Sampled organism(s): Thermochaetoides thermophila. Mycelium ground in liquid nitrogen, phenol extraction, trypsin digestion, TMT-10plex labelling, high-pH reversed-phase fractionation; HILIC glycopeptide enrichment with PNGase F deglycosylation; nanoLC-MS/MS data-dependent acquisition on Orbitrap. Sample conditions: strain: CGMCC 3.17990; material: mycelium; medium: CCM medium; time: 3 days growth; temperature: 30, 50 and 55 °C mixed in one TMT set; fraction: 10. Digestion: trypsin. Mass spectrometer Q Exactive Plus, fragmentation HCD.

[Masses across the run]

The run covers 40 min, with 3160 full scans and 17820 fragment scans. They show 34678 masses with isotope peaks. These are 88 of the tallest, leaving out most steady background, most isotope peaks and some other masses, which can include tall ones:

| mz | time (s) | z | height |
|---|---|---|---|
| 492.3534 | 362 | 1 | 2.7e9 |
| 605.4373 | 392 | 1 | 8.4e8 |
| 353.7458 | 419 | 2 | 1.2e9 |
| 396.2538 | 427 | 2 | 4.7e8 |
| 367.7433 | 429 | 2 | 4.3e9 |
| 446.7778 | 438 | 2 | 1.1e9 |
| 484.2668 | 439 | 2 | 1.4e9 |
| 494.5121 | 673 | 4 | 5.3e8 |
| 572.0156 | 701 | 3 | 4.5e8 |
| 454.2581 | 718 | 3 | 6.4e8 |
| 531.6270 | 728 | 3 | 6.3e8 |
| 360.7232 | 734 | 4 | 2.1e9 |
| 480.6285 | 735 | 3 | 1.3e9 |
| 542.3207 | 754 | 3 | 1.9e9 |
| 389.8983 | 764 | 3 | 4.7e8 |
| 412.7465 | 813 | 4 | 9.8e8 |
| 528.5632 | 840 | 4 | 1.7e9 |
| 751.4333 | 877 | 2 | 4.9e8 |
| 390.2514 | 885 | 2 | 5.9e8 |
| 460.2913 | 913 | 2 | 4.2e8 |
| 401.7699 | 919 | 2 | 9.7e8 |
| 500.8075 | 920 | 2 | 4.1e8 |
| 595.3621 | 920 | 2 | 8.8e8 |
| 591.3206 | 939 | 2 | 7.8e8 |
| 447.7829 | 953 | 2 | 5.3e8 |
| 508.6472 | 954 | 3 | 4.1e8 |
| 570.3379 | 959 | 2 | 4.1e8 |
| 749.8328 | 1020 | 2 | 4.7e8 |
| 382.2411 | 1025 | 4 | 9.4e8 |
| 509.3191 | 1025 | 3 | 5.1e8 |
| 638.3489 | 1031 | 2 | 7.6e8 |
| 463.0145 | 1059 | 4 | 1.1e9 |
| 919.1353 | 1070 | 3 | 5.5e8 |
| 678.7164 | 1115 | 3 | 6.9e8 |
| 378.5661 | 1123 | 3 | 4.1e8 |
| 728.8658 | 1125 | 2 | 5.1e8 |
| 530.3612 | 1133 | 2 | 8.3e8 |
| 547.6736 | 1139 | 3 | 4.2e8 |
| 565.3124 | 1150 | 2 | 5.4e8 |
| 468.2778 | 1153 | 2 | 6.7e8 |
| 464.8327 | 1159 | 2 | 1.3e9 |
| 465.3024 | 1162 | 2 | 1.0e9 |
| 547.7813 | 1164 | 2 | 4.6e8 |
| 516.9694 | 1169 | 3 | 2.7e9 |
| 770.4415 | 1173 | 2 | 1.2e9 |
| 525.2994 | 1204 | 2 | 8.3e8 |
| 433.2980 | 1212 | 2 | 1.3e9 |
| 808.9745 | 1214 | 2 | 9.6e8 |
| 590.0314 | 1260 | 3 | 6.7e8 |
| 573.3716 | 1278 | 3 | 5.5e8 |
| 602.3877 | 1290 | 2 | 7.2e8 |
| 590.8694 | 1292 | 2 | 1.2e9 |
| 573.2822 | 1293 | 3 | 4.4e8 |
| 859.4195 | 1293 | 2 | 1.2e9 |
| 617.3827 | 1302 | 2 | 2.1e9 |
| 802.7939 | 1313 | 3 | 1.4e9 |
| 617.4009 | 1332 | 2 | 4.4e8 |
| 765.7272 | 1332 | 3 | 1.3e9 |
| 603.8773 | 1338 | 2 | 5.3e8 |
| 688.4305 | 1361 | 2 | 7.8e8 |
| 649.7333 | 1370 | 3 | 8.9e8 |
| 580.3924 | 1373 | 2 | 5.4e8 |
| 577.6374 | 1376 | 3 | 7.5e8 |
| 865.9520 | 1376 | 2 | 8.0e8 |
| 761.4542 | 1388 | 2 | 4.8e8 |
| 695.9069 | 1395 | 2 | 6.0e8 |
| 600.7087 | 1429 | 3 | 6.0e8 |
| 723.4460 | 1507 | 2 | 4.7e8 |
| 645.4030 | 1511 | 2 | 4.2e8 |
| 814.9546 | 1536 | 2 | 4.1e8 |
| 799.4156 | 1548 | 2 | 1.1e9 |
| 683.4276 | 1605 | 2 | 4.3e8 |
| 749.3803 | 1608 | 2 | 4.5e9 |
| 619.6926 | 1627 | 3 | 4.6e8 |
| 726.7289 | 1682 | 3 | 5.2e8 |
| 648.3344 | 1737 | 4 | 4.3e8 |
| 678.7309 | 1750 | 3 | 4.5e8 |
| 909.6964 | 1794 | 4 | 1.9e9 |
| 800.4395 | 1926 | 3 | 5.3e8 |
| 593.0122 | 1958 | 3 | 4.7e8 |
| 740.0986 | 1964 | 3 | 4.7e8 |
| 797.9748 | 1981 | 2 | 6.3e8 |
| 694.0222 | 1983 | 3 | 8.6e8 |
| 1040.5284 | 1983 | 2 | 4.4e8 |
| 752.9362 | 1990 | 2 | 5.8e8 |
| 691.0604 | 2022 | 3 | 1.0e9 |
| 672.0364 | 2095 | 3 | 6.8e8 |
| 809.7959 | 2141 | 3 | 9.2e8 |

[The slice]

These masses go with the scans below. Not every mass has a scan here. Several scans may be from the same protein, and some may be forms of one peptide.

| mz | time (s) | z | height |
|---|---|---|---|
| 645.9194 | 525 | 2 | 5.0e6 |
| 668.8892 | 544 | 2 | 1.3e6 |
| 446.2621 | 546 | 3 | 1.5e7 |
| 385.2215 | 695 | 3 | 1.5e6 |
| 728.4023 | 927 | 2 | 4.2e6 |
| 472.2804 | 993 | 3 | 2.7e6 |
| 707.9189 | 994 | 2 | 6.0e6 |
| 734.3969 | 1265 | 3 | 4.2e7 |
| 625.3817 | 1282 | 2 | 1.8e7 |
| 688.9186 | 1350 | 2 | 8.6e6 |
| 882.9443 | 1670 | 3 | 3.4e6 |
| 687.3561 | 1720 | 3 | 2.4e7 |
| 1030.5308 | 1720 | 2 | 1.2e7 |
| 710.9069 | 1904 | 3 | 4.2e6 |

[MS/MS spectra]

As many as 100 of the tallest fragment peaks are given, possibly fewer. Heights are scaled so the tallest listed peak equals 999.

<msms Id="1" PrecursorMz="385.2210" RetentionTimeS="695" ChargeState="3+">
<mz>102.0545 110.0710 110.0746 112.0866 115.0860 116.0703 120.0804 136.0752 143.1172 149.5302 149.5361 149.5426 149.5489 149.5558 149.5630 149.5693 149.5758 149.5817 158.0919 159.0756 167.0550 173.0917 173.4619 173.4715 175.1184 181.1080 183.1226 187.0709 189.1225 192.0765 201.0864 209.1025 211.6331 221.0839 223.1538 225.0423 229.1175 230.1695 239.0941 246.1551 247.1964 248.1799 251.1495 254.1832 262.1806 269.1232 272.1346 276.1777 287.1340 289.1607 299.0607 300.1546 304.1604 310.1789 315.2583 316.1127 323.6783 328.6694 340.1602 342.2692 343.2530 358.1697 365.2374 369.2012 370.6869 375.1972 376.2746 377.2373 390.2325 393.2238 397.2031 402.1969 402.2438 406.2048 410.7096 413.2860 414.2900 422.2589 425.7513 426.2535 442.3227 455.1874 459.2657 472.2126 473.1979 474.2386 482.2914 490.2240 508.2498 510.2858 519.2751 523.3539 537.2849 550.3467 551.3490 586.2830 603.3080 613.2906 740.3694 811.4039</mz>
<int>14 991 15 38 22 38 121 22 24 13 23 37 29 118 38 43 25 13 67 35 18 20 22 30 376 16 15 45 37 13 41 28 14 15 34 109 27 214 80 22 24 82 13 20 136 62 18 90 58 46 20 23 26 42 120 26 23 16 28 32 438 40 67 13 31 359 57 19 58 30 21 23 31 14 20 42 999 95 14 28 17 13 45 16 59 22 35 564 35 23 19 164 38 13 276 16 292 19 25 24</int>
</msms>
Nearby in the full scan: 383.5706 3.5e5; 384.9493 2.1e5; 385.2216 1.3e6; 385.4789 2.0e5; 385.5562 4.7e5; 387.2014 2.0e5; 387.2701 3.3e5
What each peak is:
175.1184 → y1 +R
304.1604 → y2 +E
375.1972 → y3 +A
490.2240 → y4 +D
603.3080 → y5 +I
740.3694 → y6 +H
370.6869 → y6 2+
811.4039 → y7 +A
406.2048 → y7 2+
343.2530 → b1 +[+229.1629]-L
414.2900 → b2 +A
551.3490 → b3 +H
276.1777 → b3 2+
390.2325 → b5 2+ +ID
425.7513 → b6 2+ +A
158.0919 → y1-NH3
287.1340 → y2-NH3
358.1697 → y3-NH3
472.2126 → y4-H2O
473.1979 → y4-NH3
586.2830 → y5-NH3
397.2031 → y7-H2O 2+
315.2583 → a1
523.3539 → a3
159.0756 → int(DA-CO)
173.0917 → int(AE-CO)
181.1080 → int(AH-CO)
187.0709 → int(DA)
201.0864 → int(AE)
209.1025 → int(AH)
223.1538 → int(HI-CO)
229.1175 → int(ID)
251.1495 → int(HI)
300.1546 → int(IDA)
316.1127 → int(DAE)
102.0545 → immonium E
110.0710 → immonium H
112.0866 → immonium R-NH3
230.1695 → tag ion
Plausible peptides:
1. [+229.1629]-LAHIDAER (prob. 99%)
Source protein: Uncharacterized protein (CTHT_0009670, G0S0D9, Chaetomium thermophilum)

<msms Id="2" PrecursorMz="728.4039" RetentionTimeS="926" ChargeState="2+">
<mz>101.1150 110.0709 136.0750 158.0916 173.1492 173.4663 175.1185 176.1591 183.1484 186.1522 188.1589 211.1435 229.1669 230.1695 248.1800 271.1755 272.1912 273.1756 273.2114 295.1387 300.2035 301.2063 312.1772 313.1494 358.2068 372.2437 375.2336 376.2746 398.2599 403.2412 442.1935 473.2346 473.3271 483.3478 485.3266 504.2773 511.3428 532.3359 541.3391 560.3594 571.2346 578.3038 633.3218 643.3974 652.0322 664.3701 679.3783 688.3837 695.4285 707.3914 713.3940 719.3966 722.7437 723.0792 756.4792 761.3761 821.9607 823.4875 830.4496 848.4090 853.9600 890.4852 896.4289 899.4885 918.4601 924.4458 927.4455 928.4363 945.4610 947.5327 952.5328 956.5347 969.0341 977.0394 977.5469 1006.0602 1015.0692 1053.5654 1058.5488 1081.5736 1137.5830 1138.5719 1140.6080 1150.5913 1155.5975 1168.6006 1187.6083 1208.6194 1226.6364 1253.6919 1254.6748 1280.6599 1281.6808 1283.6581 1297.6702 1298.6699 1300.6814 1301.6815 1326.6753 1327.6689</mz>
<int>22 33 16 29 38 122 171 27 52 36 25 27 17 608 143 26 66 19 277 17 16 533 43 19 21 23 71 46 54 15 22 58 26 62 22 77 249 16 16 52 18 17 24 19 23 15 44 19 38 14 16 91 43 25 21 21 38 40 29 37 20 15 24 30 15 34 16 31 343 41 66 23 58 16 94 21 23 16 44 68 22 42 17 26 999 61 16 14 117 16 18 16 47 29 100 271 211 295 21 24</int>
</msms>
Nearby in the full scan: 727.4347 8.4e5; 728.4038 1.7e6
What each peak is:
175.1185 → y1 +R
375.2336 → y3 +SL
504.2773 → y4 +E
633.3218 → y5 +E
761.3761 → y6 +Q
848.4090 → y7 +S
945.4610 → y8 +P
473.2346 → y8 2+
1058.5488 → y9 +L
1155.5975 → y10 +P
578.3038 → y10 2+
301.2063 → b1 +[+229.1629]-A
398.2599 → b2 +P
511.3428 → b3 +L
695.4285 → b5 +PS
823.4875 → b6 +Q
952.5328 → b7 +E
1081.5736 → b8 +E
1168.6006 → b9 +S
1281.6808 → b10 +L
158.0916 → y1-NH3
271.1755 → y2-NH3
358.2068 → y3-NH3
927.4455 → y8-H2O
928.4363 → y8-NH3
1137.5830 → y10-H2O
1138.5719 → y10-NH3
1150.5913 → b9-H2O
273.2114 → a1
483.3478 → a3
1140.6080 → a9
1253.6919 → a10
719.3966 → p-H2O 2+
183.1484 → int(PL-CO)
211.1435 → int(PL)
295.1387 → int(PSQ-H2O)
313.1494 → int(PSQ)
442.1935 → int(PSQE)
571.2346 → int(PSQEE)
230.1695 → tag ion
Plausible peptides:
1. [+229.1629]-APLPSQEESLR (prob. 99%)
Source protein: Polyadenylation factor subunit 2 (CTHT_0069460, G0SHB8, Chaetomium thermophilum)

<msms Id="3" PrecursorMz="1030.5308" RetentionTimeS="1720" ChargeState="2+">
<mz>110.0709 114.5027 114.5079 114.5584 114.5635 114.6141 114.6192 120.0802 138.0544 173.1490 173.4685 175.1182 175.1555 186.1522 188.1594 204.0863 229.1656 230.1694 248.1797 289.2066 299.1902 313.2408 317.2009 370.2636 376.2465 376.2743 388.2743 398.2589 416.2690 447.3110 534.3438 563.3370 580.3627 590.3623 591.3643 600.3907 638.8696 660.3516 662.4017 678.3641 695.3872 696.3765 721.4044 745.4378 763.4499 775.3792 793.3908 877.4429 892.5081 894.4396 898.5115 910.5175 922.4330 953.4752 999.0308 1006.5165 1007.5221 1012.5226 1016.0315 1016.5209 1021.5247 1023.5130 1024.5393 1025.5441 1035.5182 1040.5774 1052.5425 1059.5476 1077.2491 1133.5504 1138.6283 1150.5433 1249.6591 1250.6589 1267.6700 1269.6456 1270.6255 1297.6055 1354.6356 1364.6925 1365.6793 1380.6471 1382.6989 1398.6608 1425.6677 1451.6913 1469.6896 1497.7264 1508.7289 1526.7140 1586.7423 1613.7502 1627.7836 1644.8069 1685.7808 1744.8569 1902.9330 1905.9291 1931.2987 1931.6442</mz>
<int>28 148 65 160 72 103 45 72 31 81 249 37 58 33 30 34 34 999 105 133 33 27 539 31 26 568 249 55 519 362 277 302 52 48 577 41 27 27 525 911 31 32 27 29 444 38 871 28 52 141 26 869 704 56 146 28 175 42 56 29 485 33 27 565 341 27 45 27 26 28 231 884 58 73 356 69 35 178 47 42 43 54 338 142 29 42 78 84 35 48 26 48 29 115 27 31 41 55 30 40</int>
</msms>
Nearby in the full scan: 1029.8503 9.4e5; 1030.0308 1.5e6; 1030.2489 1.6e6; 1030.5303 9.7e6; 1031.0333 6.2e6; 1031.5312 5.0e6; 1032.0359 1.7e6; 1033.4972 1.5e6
What each peak is:
376.2743 → y1 +K[+229.1629]
447.3110 → y2 +A
534.3438 → y3 +S
591.3643 → y4 +G
662.4017 → y5 +A
763.4499 → y6 +T
910.5175 → y7 +F
1025.5441 → y8 +D
1138.6283 → y9 +I
1267.6700 → y10 +E
1382.6989 → y11 +D
1497.7264 → y12 +D
317.2009 → b1 +[+229.1629]-S
416.2690 → b2 +V
563.3370 → b3 +F
678.3641 → b4 +D
793.3908 → b5 +D
922.4330 → b6 +E
1035.5182 → b7 +I
1150.5433 → b8 +D
1297.6055 → b9 +F
1398.6608 → b10 +T
1469.6896 → b11 +A
1526.7140 → b12 +G
1613.7502 → b13 +S
745.4378 → y6-H2O
892.5081 → y7-H2O
1249.6591 → y10-H2O
1364.6925 → y11-H2O
1365.6793 → y11-NH3
398.2589 → b2-H2O
660.3516 → b4-H2O
775.3792 → b5-H2O
1380.6471 → b10-H2O
1451.6913 → b11-H2O
289.2066 → a1
388.2743 → a2
894.4396 → a6
1007.5221 → a7
1021.5247 → p-H2O 2+
120.0802 → immonium F
230.1694 → tag ion
1250.6589 → y10-H2O 13C
Plausible peptides:
1. [+229.1629]-SVFDDEIDFTAGSAK[+229.1629] (prob. 99%)
Source protein: Uncharacterized protein (CTHT_0038060, G0S898, Chaetomium thermophilum)

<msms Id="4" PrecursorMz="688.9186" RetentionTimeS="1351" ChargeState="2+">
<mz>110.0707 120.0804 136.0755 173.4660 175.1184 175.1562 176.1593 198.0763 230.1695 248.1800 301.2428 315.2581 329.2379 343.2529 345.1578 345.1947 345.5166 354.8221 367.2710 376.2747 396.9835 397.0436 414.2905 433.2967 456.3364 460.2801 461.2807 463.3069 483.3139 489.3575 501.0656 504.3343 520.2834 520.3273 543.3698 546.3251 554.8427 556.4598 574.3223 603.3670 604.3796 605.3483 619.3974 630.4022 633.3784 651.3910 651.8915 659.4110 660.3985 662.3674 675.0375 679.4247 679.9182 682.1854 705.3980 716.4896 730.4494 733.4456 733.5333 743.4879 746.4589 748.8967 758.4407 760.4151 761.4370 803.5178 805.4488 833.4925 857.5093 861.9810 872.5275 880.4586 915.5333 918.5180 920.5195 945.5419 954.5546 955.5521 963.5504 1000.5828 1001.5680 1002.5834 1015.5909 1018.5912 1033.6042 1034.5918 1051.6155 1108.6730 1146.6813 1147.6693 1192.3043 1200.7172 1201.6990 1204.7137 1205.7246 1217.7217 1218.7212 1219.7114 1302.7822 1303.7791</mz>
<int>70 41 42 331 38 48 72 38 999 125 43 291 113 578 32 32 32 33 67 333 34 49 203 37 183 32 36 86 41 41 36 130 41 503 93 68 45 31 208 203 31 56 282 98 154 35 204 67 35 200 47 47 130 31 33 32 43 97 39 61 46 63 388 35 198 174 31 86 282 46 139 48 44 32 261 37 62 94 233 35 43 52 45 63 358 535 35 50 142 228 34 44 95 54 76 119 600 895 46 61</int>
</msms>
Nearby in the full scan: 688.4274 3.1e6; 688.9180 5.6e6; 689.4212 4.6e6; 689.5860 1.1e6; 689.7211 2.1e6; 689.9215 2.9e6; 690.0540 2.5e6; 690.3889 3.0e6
What each peak is:
376.2747 → y1 +K[+229.1629]
463.3069 → y2 +S
520.3273 → y3 +G
619.3974 → y4 +V
803.5178 → y6 +LA
963.5504 → y7 +C[+57.0215]
1034.5918 → y8 +A
343.2529 → b1 +[+229.1629]-L
414.2905 → b2 +A
574.3223 → b3 +C[+57.0215]
758.4407 → b5 +LA
857.5093 → b6 +V
1001.5680 → b8 +GS
945.5419 → y7-H2O
315.2581 → a1
546.3251 → a3
730.4494 → a5
679.9182 → p-H2O 2+
345.1578 → int(AC[+57.0215]L)
230.1695 → tag ion
Plausible peptides:
1. [+229.1629]-LAC[+57.0215]LAVGSK[+229.1629] (prob. 99%)
Source protein: CRAL-TRIO domain-containing protein (CTHT_0037480, G0S7Y8, Chaetomium thermophilum)
Looks chimeric with: [+229.1629]-IISSIEQK[+229.1629] [z=2] - b2 456.3364, y2 504.3343, b3 543.3698, b4 630.4022, y3 633.3784, b5 743.4879, y4 746.4589, y5 833.4925, b6 872.5275, y6 920.5195, b7 1000.5828, y7 1033.6042

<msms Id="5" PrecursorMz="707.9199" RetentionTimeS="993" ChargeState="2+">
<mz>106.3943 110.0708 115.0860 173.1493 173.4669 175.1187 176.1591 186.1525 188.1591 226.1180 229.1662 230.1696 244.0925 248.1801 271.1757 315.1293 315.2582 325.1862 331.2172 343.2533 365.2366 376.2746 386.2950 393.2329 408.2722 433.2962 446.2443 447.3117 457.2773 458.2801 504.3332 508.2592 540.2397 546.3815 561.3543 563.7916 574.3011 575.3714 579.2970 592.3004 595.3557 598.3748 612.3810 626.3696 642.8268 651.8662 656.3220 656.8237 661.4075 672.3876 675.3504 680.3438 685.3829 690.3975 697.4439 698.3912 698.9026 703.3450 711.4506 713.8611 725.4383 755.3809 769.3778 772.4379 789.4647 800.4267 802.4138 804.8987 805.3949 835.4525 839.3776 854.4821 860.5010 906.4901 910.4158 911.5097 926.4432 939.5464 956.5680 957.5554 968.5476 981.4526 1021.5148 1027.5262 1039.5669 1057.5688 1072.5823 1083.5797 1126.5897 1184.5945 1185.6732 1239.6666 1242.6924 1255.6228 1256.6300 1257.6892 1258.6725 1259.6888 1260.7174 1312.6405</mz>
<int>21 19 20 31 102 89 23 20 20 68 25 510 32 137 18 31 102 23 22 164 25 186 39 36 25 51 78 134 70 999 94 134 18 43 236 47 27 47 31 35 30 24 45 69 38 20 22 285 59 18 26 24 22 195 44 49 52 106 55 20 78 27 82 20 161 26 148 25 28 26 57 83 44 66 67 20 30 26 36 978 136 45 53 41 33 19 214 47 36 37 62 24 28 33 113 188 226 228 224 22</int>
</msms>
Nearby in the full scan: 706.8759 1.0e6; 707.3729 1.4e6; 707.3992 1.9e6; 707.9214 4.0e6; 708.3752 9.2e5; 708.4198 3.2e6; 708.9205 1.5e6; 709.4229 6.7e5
What each peak is:
376.2746 → y1 +K[+229.1629]
447.3117 → y2 +A
504.3332 → y3 +G
561.3543 → y4 +G
690.3975 → y5 +E
789.4647 → y6 +V
860.5010 → y7 +A
957.5554 → y8 +P
1072.5823 → y9 +D
343.2533 → b1 +[+229.1629]-I
458.2801 → b2 +D
626.3696 → b4 +PA
725.4383 → b5 +V
854.4821 → b6 +E
911.5097 → b7 +G
1039.5669 → b9 +GA
672.3876 → y5-H2O
772.4379 → y6-NH3
939.5464 → y8-H2O
315.2582 → a1
598.3748 → a4
697.4439 → a5
244.0925 → int(EGG)
315.1293 → int(EGGA)
230.1696 → tag ion
Plausible peptides:
1. [+229.1629]-IDPAVEGGAK[+229.1629] (prob. 99%)
Source protein: Uncharacterized protein (CTHT_0038060, G0S898, Chaetomium thermophilum)
Looks chimeric with: [+229.1629]-YDAEMAAGK[+229.1629] [z=2] - y2 433.2962, b2 508.2592, y4 575.3714, b3 579.2970, y6 835.4525, b5 839.3776, y7 906.4901, b6 910.4158, b7 981.4526, y8 1021.5148

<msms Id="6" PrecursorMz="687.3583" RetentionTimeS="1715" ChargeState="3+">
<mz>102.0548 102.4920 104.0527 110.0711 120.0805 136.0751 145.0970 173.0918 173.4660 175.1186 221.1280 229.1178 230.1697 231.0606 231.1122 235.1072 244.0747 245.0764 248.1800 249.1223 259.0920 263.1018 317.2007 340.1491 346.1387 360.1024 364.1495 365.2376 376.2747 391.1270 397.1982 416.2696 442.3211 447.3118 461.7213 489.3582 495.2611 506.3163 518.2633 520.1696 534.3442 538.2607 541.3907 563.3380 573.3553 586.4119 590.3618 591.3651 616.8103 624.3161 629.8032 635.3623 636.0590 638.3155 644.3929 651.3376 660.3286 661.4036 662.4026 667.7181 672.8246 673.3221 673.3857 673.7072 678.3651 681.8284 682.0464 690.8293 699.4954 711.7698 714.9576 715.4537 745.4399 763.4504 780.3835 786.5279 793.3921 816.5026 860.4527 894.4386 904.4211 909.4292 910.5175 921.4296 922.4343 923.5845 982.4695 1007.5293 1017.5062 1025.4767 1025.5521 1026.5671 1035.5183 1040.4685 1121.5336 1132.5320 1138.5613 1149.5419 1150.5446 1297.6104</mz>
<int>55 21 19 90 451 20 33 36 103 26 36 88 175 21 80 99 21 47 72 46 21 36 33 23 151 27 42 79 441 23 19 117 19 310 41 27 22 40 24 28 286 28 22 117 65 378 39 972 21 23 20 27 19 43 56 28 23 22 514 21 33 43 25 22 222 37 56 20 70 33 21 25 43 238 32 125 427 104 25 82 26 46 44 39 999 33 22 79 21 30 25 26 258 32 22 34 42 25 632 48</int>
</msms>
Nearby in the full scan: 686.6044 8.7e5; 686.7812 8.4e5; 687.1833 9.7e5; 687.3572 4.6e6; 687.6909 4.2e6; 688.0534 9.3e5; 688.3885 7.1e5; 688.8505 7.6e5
Same neutral mass as scan 3, at another charge and at about the same time. Shared peaks include scan 3's y1, y2, y3, y4, y5, y6, y7 and y8.
What each peak is:
376.2747 → y1 +K[+229.1629]
447.3118 → y2 +A
534.3442 → y3 +S
591.3651 → y4 +G
662.4026 → y5 +A
763.4504 → y6 +T
910.5175 → y7 +F
1025.5521 → y8 +D
317.2007 → b1 +[+229.1629]-S
416.2696 → b2 +V
563.3380 → b3 +F
678.3651 → b4 +D
793.3921 → b5 +D
922.4343 → b6 +E
1035.5183 → b7 +I
1150.5446 → b8 +D
1297.6104 → b9 +F
573.3553 → y4-H2O
644.3929 → y5-H2O
745.4399 → y6-H2O
1007.5293 → y8-H2O
904.4211 → b6-H2O
1017.5062 → b7-H2O
1132.5320 → b8-H2O
894.4386 → a6
145.0970 → int(TA-CO)
173.0918 → int(TA)
221.1280 → int(FT-CO)
229.1178 → int(ID)
231.0606 → int(DD)
231.1122 → int(FT-H2O)
235.1072 → int(FD-CO)
245.0764 → int(DE)
249.1223 → int(FT)
263.1018 → int(FD)
346.1387 → int(DFT-H2O)
360.1024 → int(DDE)
364.1495 → int(DFT)
102.0548 → immonium E
120.0805 → immonium F
230.1697 → tag ion
Plausible peptides:
1. [+229.1629]-SVFDDEIDFTAGSAK[+229.1629] (prob. 99%)
Source protein: Uncharacterized protein (CTHT_0038060, G0S898, Chaetomium thermophilum)

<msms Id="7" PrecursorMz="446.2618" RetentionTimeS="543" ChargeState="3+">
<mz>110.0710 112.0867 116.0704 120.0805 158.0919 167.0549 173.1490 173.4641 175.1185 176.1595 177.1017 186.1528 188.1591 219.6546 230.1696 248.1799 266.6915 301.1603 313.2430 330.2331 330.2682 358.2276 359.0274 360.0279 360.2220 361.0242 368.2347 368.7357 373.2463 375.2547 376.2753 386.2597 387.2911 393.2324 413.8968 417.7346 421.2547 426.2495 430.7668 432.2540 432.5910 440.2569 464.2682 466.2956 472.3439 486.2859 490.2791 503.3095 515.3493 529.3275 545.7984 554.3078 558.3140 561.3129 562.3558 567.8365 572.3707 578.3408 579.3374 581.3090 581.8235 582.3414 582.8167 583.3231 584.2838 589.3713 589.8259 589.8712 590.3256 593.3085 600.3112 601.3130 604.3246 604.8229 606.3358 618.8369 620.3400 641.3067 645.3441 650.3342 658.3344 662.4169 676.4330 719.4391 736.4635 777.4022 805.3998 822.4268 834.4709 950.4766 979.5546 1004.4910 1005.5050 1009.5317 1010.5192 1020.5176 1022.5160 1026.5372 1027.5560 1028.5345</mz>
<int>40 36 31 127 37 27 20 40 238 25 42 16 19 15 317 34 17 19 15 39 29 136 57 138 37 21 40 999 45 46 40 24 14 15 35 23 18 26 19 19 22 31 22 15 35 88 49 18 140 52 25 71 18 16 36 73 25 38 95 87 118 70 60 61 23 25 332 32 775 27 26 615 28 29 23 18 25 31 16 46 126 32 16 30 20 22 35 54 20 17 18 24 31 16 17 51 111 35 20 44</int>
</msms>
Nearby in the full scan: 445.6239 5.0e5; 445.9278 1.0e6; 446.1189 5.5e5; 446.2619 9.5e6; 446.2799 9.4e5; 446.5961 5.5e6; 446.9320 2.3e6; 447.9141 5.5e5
What each peak is:
175.1185 → y1 +R
266.6915 → y2 2+ +K[+229.1629]
736.4635 → y4 +GF
368.7357 → y4 2+
426.2495 → y5 2+ +D
979.5546 → y6 +Q
490.2791 → y6 2+
358.2276 → b1 +[+229.1629]-Q
486.2859 → b2 +Q
601.3130 → b3 +D
658.3344 → b4 +G
805.3998 → b5 +F
158.0919 → y1-NH3
515.3493 → y2-NH3
662.4169 → y3-NH3
719.4391 → y4-NH3
360.2220 → y4-NH3 2+
834.4709 → y5-NH3
417.7346 → y5-NH3 2+
584.2838 → b3-NH3
641.3067 → b4-NH3
330.2331 → a1
777.4022 → a5
440.2569 → p-H2O 3+
562.3558 → int(GFK[+229.1629])
112.0867 → immonium R-NH3
120.0805 → immonium F
230.1696 → tag ion
Plausible peptides:
1. [+229.1629]-QQDGFK[+229.1629]R (prob. 99%)
Source protein: ABM domain-containing protein (CTHT_0059840, G0SEV5, Chaetomium thermophilum)

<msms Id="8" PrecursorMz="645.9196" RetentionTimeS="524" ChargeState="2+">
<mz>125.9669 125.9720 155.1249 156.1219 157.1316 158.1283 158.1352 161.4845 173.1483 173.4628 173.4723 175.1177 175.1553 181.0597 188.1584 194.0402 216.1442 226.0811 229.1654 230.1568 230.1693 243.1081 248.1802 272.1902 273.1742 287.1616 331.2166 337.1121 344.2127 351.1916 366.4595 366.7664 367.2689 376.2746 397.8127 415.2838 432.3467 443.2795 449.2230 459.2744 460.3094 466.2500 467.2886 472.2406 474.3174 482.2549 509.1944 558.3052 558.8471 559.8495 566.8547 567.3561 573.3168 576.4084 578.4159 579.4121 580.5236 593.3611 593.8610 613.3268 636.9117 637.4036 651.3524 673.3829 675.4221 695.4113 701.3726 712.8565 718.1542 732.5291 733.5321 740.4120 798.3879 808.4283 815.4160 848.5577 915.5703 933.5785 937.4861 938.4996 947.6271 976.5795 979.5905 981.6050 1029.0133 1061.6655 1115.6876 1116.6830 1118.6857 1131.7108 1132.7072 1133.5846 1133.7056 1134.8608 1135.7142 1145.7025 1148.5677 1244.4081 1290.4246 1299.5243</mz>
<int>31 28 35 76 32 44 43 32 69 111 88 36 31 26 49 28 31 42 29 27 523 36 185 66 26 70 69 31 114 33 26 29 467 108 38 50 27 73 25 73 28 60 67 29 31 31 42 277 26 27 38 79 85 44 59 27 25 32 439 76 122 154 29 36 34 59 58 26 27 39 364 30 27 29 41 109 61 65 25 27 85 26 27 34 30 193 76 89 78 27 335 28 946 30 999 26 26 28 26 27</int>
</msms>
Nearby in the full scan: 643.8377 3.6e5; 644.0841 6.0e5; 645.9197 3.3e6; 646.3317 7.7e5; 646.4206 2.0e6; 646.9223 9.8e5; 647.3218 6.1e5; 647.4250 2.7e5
What each peak is: no ion series assigned
Plausible peptides: no peptide assigned

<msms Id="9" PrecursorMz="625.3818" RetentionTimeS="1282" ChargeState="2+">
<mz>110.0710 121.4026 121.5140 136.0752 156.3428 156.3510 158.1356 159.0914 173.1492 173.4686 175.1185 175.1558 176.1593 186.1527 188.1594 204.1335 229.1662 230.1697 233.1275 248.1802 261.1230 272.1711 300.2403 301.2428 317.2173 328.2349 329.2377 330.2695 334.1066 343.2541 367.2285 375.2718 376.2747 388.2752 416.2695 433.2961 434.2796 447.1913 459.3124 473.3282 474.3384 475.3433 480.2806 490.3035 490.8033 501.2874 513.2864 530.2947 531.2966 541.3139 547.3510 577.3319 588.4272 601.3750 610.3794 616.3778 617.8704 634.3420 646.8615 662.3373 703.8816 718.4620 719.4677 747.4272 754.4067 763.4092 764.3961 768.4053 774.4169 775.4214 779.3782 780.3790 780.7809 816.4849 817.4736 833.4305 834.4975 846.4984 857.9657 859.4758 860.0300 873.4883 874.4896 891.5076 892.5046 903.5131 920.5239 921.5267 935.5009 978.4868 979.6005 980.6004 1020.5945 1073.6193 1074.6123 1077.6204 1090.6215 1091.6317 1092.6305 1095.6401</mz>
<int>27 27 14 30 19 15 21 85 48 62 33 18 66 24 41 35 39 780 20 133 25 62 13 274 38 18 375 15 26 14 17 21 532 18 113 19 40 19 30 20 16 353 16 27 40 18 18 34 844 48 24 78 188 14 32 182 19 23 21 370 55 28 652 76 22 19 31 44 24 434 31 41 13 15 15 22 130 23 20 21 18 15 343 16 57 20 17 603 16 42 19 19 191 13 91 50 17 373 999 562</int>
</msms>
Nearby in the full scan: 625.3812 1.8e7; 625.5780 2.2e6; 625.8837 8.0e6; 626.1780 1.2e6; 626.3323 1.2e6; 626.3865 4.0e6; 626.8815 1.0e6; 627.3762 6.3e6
What each peak is:
376.2747 → y1 +K[+229.1629]
475.3433 → y2 +V
588.4272 → y3 +I
719.4677 → y4 +M
834.4975 → y5 +D
921.5267 → y6 +S
329.2377 → b1 +[+229.1629]-V
416.2695 → b2 +S
531.2966 → b3 +D
662.3373 → b4 +M
775.4214 → b5 +I
874.4896 → b6 +V
816.4849 → y5-H2O
817.4736 → y5-NH3
903.5131 → y6-H2O
513.2864 → b3-H2O
301.2428 → a1
388.2752 → a2
634.3420 → a4
747.4272 → a5
846.4984 → a6
616.3778 → p-H2O 2+
334.1066 → int(SDM)
447.1913 → int(SDMI)
230.1697 → tag ion
Plausible peptides:
1. [+229.1629]-VSDMIVK[+229.1629] (prob. 99%)
Source protein: Major facilitator superfamily (MFS) profile domain-containing protein (CTHT_0011830, G0S0Z9, Chaetomium thermophilum)

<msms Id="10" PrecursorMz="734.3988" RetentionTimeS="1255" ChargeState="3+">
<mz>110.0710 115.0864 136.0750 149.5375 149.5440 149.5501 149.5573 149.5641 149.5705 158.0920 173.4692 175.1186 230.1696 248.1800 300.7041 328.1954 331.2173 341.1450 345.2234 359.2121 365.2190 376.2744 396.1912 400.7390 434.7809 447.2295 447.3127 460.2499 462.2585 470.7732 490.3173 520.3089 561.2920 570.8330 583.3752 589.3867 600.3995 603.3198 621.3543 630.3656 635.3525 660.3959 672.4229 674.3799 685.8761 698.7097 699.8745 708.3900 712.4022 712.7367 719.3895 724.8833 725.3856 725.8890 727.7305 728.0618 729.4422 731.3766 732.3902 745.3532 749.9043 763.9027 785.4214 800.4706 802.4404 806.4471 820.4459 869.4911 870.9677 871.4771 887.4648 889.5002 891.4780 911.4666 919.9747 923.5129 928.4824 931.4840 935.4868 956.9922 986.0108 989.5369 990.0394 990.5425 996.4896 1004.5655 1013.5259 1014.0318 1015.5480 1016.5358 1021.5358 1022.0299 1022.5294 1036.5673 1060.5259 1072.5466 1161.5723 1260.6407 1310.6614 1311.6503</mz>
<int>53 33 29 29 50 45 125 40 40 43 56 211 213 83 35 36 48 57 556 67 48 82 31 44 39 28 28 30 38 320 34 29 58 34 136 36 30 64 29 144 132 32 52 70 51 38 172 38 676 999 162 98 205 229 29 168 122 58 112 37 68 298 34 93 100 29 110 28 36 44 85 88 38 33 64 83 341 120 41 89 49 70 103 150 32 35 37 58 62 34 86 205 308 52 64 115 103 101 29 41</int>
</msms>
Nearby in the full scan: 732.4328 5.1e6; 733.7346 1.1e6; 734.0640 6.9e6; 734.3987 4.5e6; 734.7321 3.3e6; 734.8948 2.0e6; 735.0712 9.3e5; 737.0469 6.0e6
What each peak is:
175.1186 → y1 +R
345.2234 → y3 +GL
460.2499 → y4 +D
561.2920 → y5 +T
674.3799 → y6 +L
802.4404 → y7 +Q
931.4840 → y8 +E
1060.5259 → y9 +E
1161.5723 → y10 +T
1260.6407 → y11 +V
935.4868 → y16 2+
331.2173 → b1 +[+229.1629]-T
600.3995 → b3 +IR
300.7041 → b3 2+
470.7732 → b6 2+ +PQD
520.3089 → b7 2+ +V
570.8330 → b8 2+ +T
635.3525 → b9 2+ +E
699.8745 → b10 2+ +E
763.9027 → b11 2+ +Q
820.4459 → b12 2+ +L
870.9677 → b13 2+ +T
928.4824 → b14 2+ +D
956.9922 → b15 2+ +G
1013.5259 → b16 2+ +L
158.0920 → y1-NH3
328.1954 → y3-NH3
785.4214 → y7-NH3
583.3752 → b3-NH3
923.5129 → b6-NH3
462.2585 → b6-NH3 2+
919.9747 → b14-NH3 2+
728.0618 → p-H2O 3+
341.1450 → int(PQD)
230.1696 → tag ion
871.4771 → b13 2+ 13C
1014.0318 → b16 2+ 13C
Plausible peptides:
1. [+229.1629]-TIRPQDVTEEQLTDGLR as its M+1 isotope (prob. 99%)
Source protein: Uncharacterized protein (CTHT_0038060, G0S898, Chaetomium thermophilum)

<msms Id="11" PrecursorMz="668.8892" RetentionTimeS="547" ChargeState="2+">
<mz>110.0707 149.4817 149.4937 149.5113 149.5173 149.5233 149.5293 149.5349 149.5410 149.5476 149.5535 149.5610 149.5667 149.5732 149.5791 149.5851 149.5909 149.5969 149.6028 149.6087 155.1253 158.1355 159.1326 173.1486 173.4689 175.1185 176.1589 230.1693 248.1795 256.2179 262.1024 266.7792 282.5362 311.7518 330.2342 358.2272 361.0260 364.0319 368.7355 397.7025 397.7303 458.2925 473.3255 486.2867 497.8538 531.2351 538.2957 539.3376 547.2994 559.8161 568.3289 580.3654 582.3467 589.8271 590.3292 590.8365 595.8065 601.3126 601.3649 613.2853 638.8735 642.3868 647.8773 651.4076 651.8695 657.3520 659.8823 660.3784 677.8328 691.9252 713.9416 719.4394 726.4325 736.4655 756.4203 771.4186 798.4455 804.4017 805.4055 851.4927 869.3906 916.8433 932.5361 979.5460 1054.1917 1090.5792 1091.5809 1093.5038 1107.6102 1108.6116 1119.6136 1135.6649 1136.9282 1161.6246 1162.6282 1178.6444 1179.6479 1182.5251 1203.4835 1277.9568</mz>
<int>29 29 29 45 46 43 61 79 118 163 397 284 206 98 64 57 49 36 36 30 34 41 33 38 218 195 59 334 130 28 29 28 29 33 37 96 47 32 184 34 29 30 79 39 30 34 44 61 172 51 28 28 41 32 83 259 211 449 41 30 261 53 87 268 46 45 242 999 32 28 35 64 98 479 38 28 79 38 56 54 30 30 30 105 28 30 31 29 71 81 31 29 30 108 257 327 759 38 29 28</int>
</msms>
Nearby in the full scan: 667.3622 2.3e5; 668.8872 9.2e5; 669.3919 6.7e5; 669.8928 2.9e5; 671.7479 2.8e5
Same neutral mass as scan 7, at another charge and at about the same time. Recurring here: scan 7's b1, b2, b3, b5, y1, y4, y4 2+ and y6.
What each peak is:
175.1185 → y1 +R
736.4655 → y4 +GFK[+229.1629]
368.7355 → y4 2+
851.4927 → y5 +D
979.5460 → y6 +Q
358.2272 → b1 +[+229.1629]-Q
486.2867 → b2 +Q
601.3126 → b3 +D
805.4055 → b5 +GF
719.4394 → y4-NH3
330.2342 → a1
458.2925 → a2
659.8823 → p-H2O 2+
660.3784 → p-NH3 2+
230.1693 → tag ion
Plausible peptides:
1. [+229.1629]-QQDGFK[+229.1629]R (prob. 90%)
Source protein: ABM domain-containing protein (CTHT_0059840, G0SEV5, Chaetomium thermophilum)

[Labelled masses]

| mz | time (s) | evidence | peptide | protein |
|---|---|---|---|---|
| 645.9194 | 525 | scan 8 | unknown | - |
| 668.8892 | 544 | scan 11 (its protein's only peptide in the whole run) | [+229.1629]-QQDGFK[+229.1629]R | ABM domain-containing protein (G0SEV5) (rests on one peptide) |
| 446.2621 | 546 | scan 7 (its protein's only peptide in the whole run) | [+229.1629]-QQDGFK[+229.1629]R | ABM domain-containing protein (G0SEV5) (rests on one peptide) |
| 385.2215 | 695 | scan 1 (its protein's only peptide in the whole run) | [+229.1629]-LAHIDAER | Uncharacterized protein (G0S0D9) (rests on one peptide) |
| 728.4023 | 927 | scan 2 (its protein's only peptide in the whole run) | [+229.1629]-APLPSQEESLR | Polyadenylation factor subunit 2 (G0SHB8) (rests on one peptide) |
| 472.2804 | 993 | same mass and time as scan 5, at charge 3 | [+229.1629]-IDPAVEGGAK[+229.1629] | Uncharacterized protein (G0S898) |
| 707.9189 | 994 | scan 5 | [+229.1629]-IDPAVEGGAK[+229.1629] | Uncharacterized protein (G0S898) |
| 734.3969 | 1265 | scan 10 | [+229.1629]-TIRPQDVTEEQLTDGLR as its M+1 isotope | Uncharacterized protein (G0S898) |
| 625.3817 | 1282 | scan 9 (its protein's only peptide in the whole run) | [+229.1629]-VSDMIVK[+229.1629] | Major facilitator superfamily (MFS) profile domain-containing protein (G0S0Z9) (rests on one peptide) |
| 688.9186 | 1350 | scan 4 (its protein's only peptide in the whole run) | [+229.1629]-LAC[+57.0215]LAVGSK[+229.1629] | CRAL-TRIO domain-containing protein (G0S7Y8) (rests on one peptide) |
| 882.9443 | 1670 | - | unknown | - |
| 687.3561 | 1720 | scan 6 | [+229.1629]-SVFDDEIDFTAGSAK[+229.1629] | Uncharacterized protein (G0S898) |
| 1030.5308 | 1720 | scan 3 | [+229.1629]-SVFDDEIDFTAGSAK[+229.1629] | Uncharacterized protein (G0S898) |
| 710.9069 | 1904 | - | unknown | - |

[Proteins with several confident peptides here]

- Scans 3, 5, 6 and 10: 3 peptides of Uncharacterized protein (CTHT_0038060, G0S898, Chaetomium thermophilum). These scans cover residues 135-149, 221-237 and 371-380 of its 460 residues.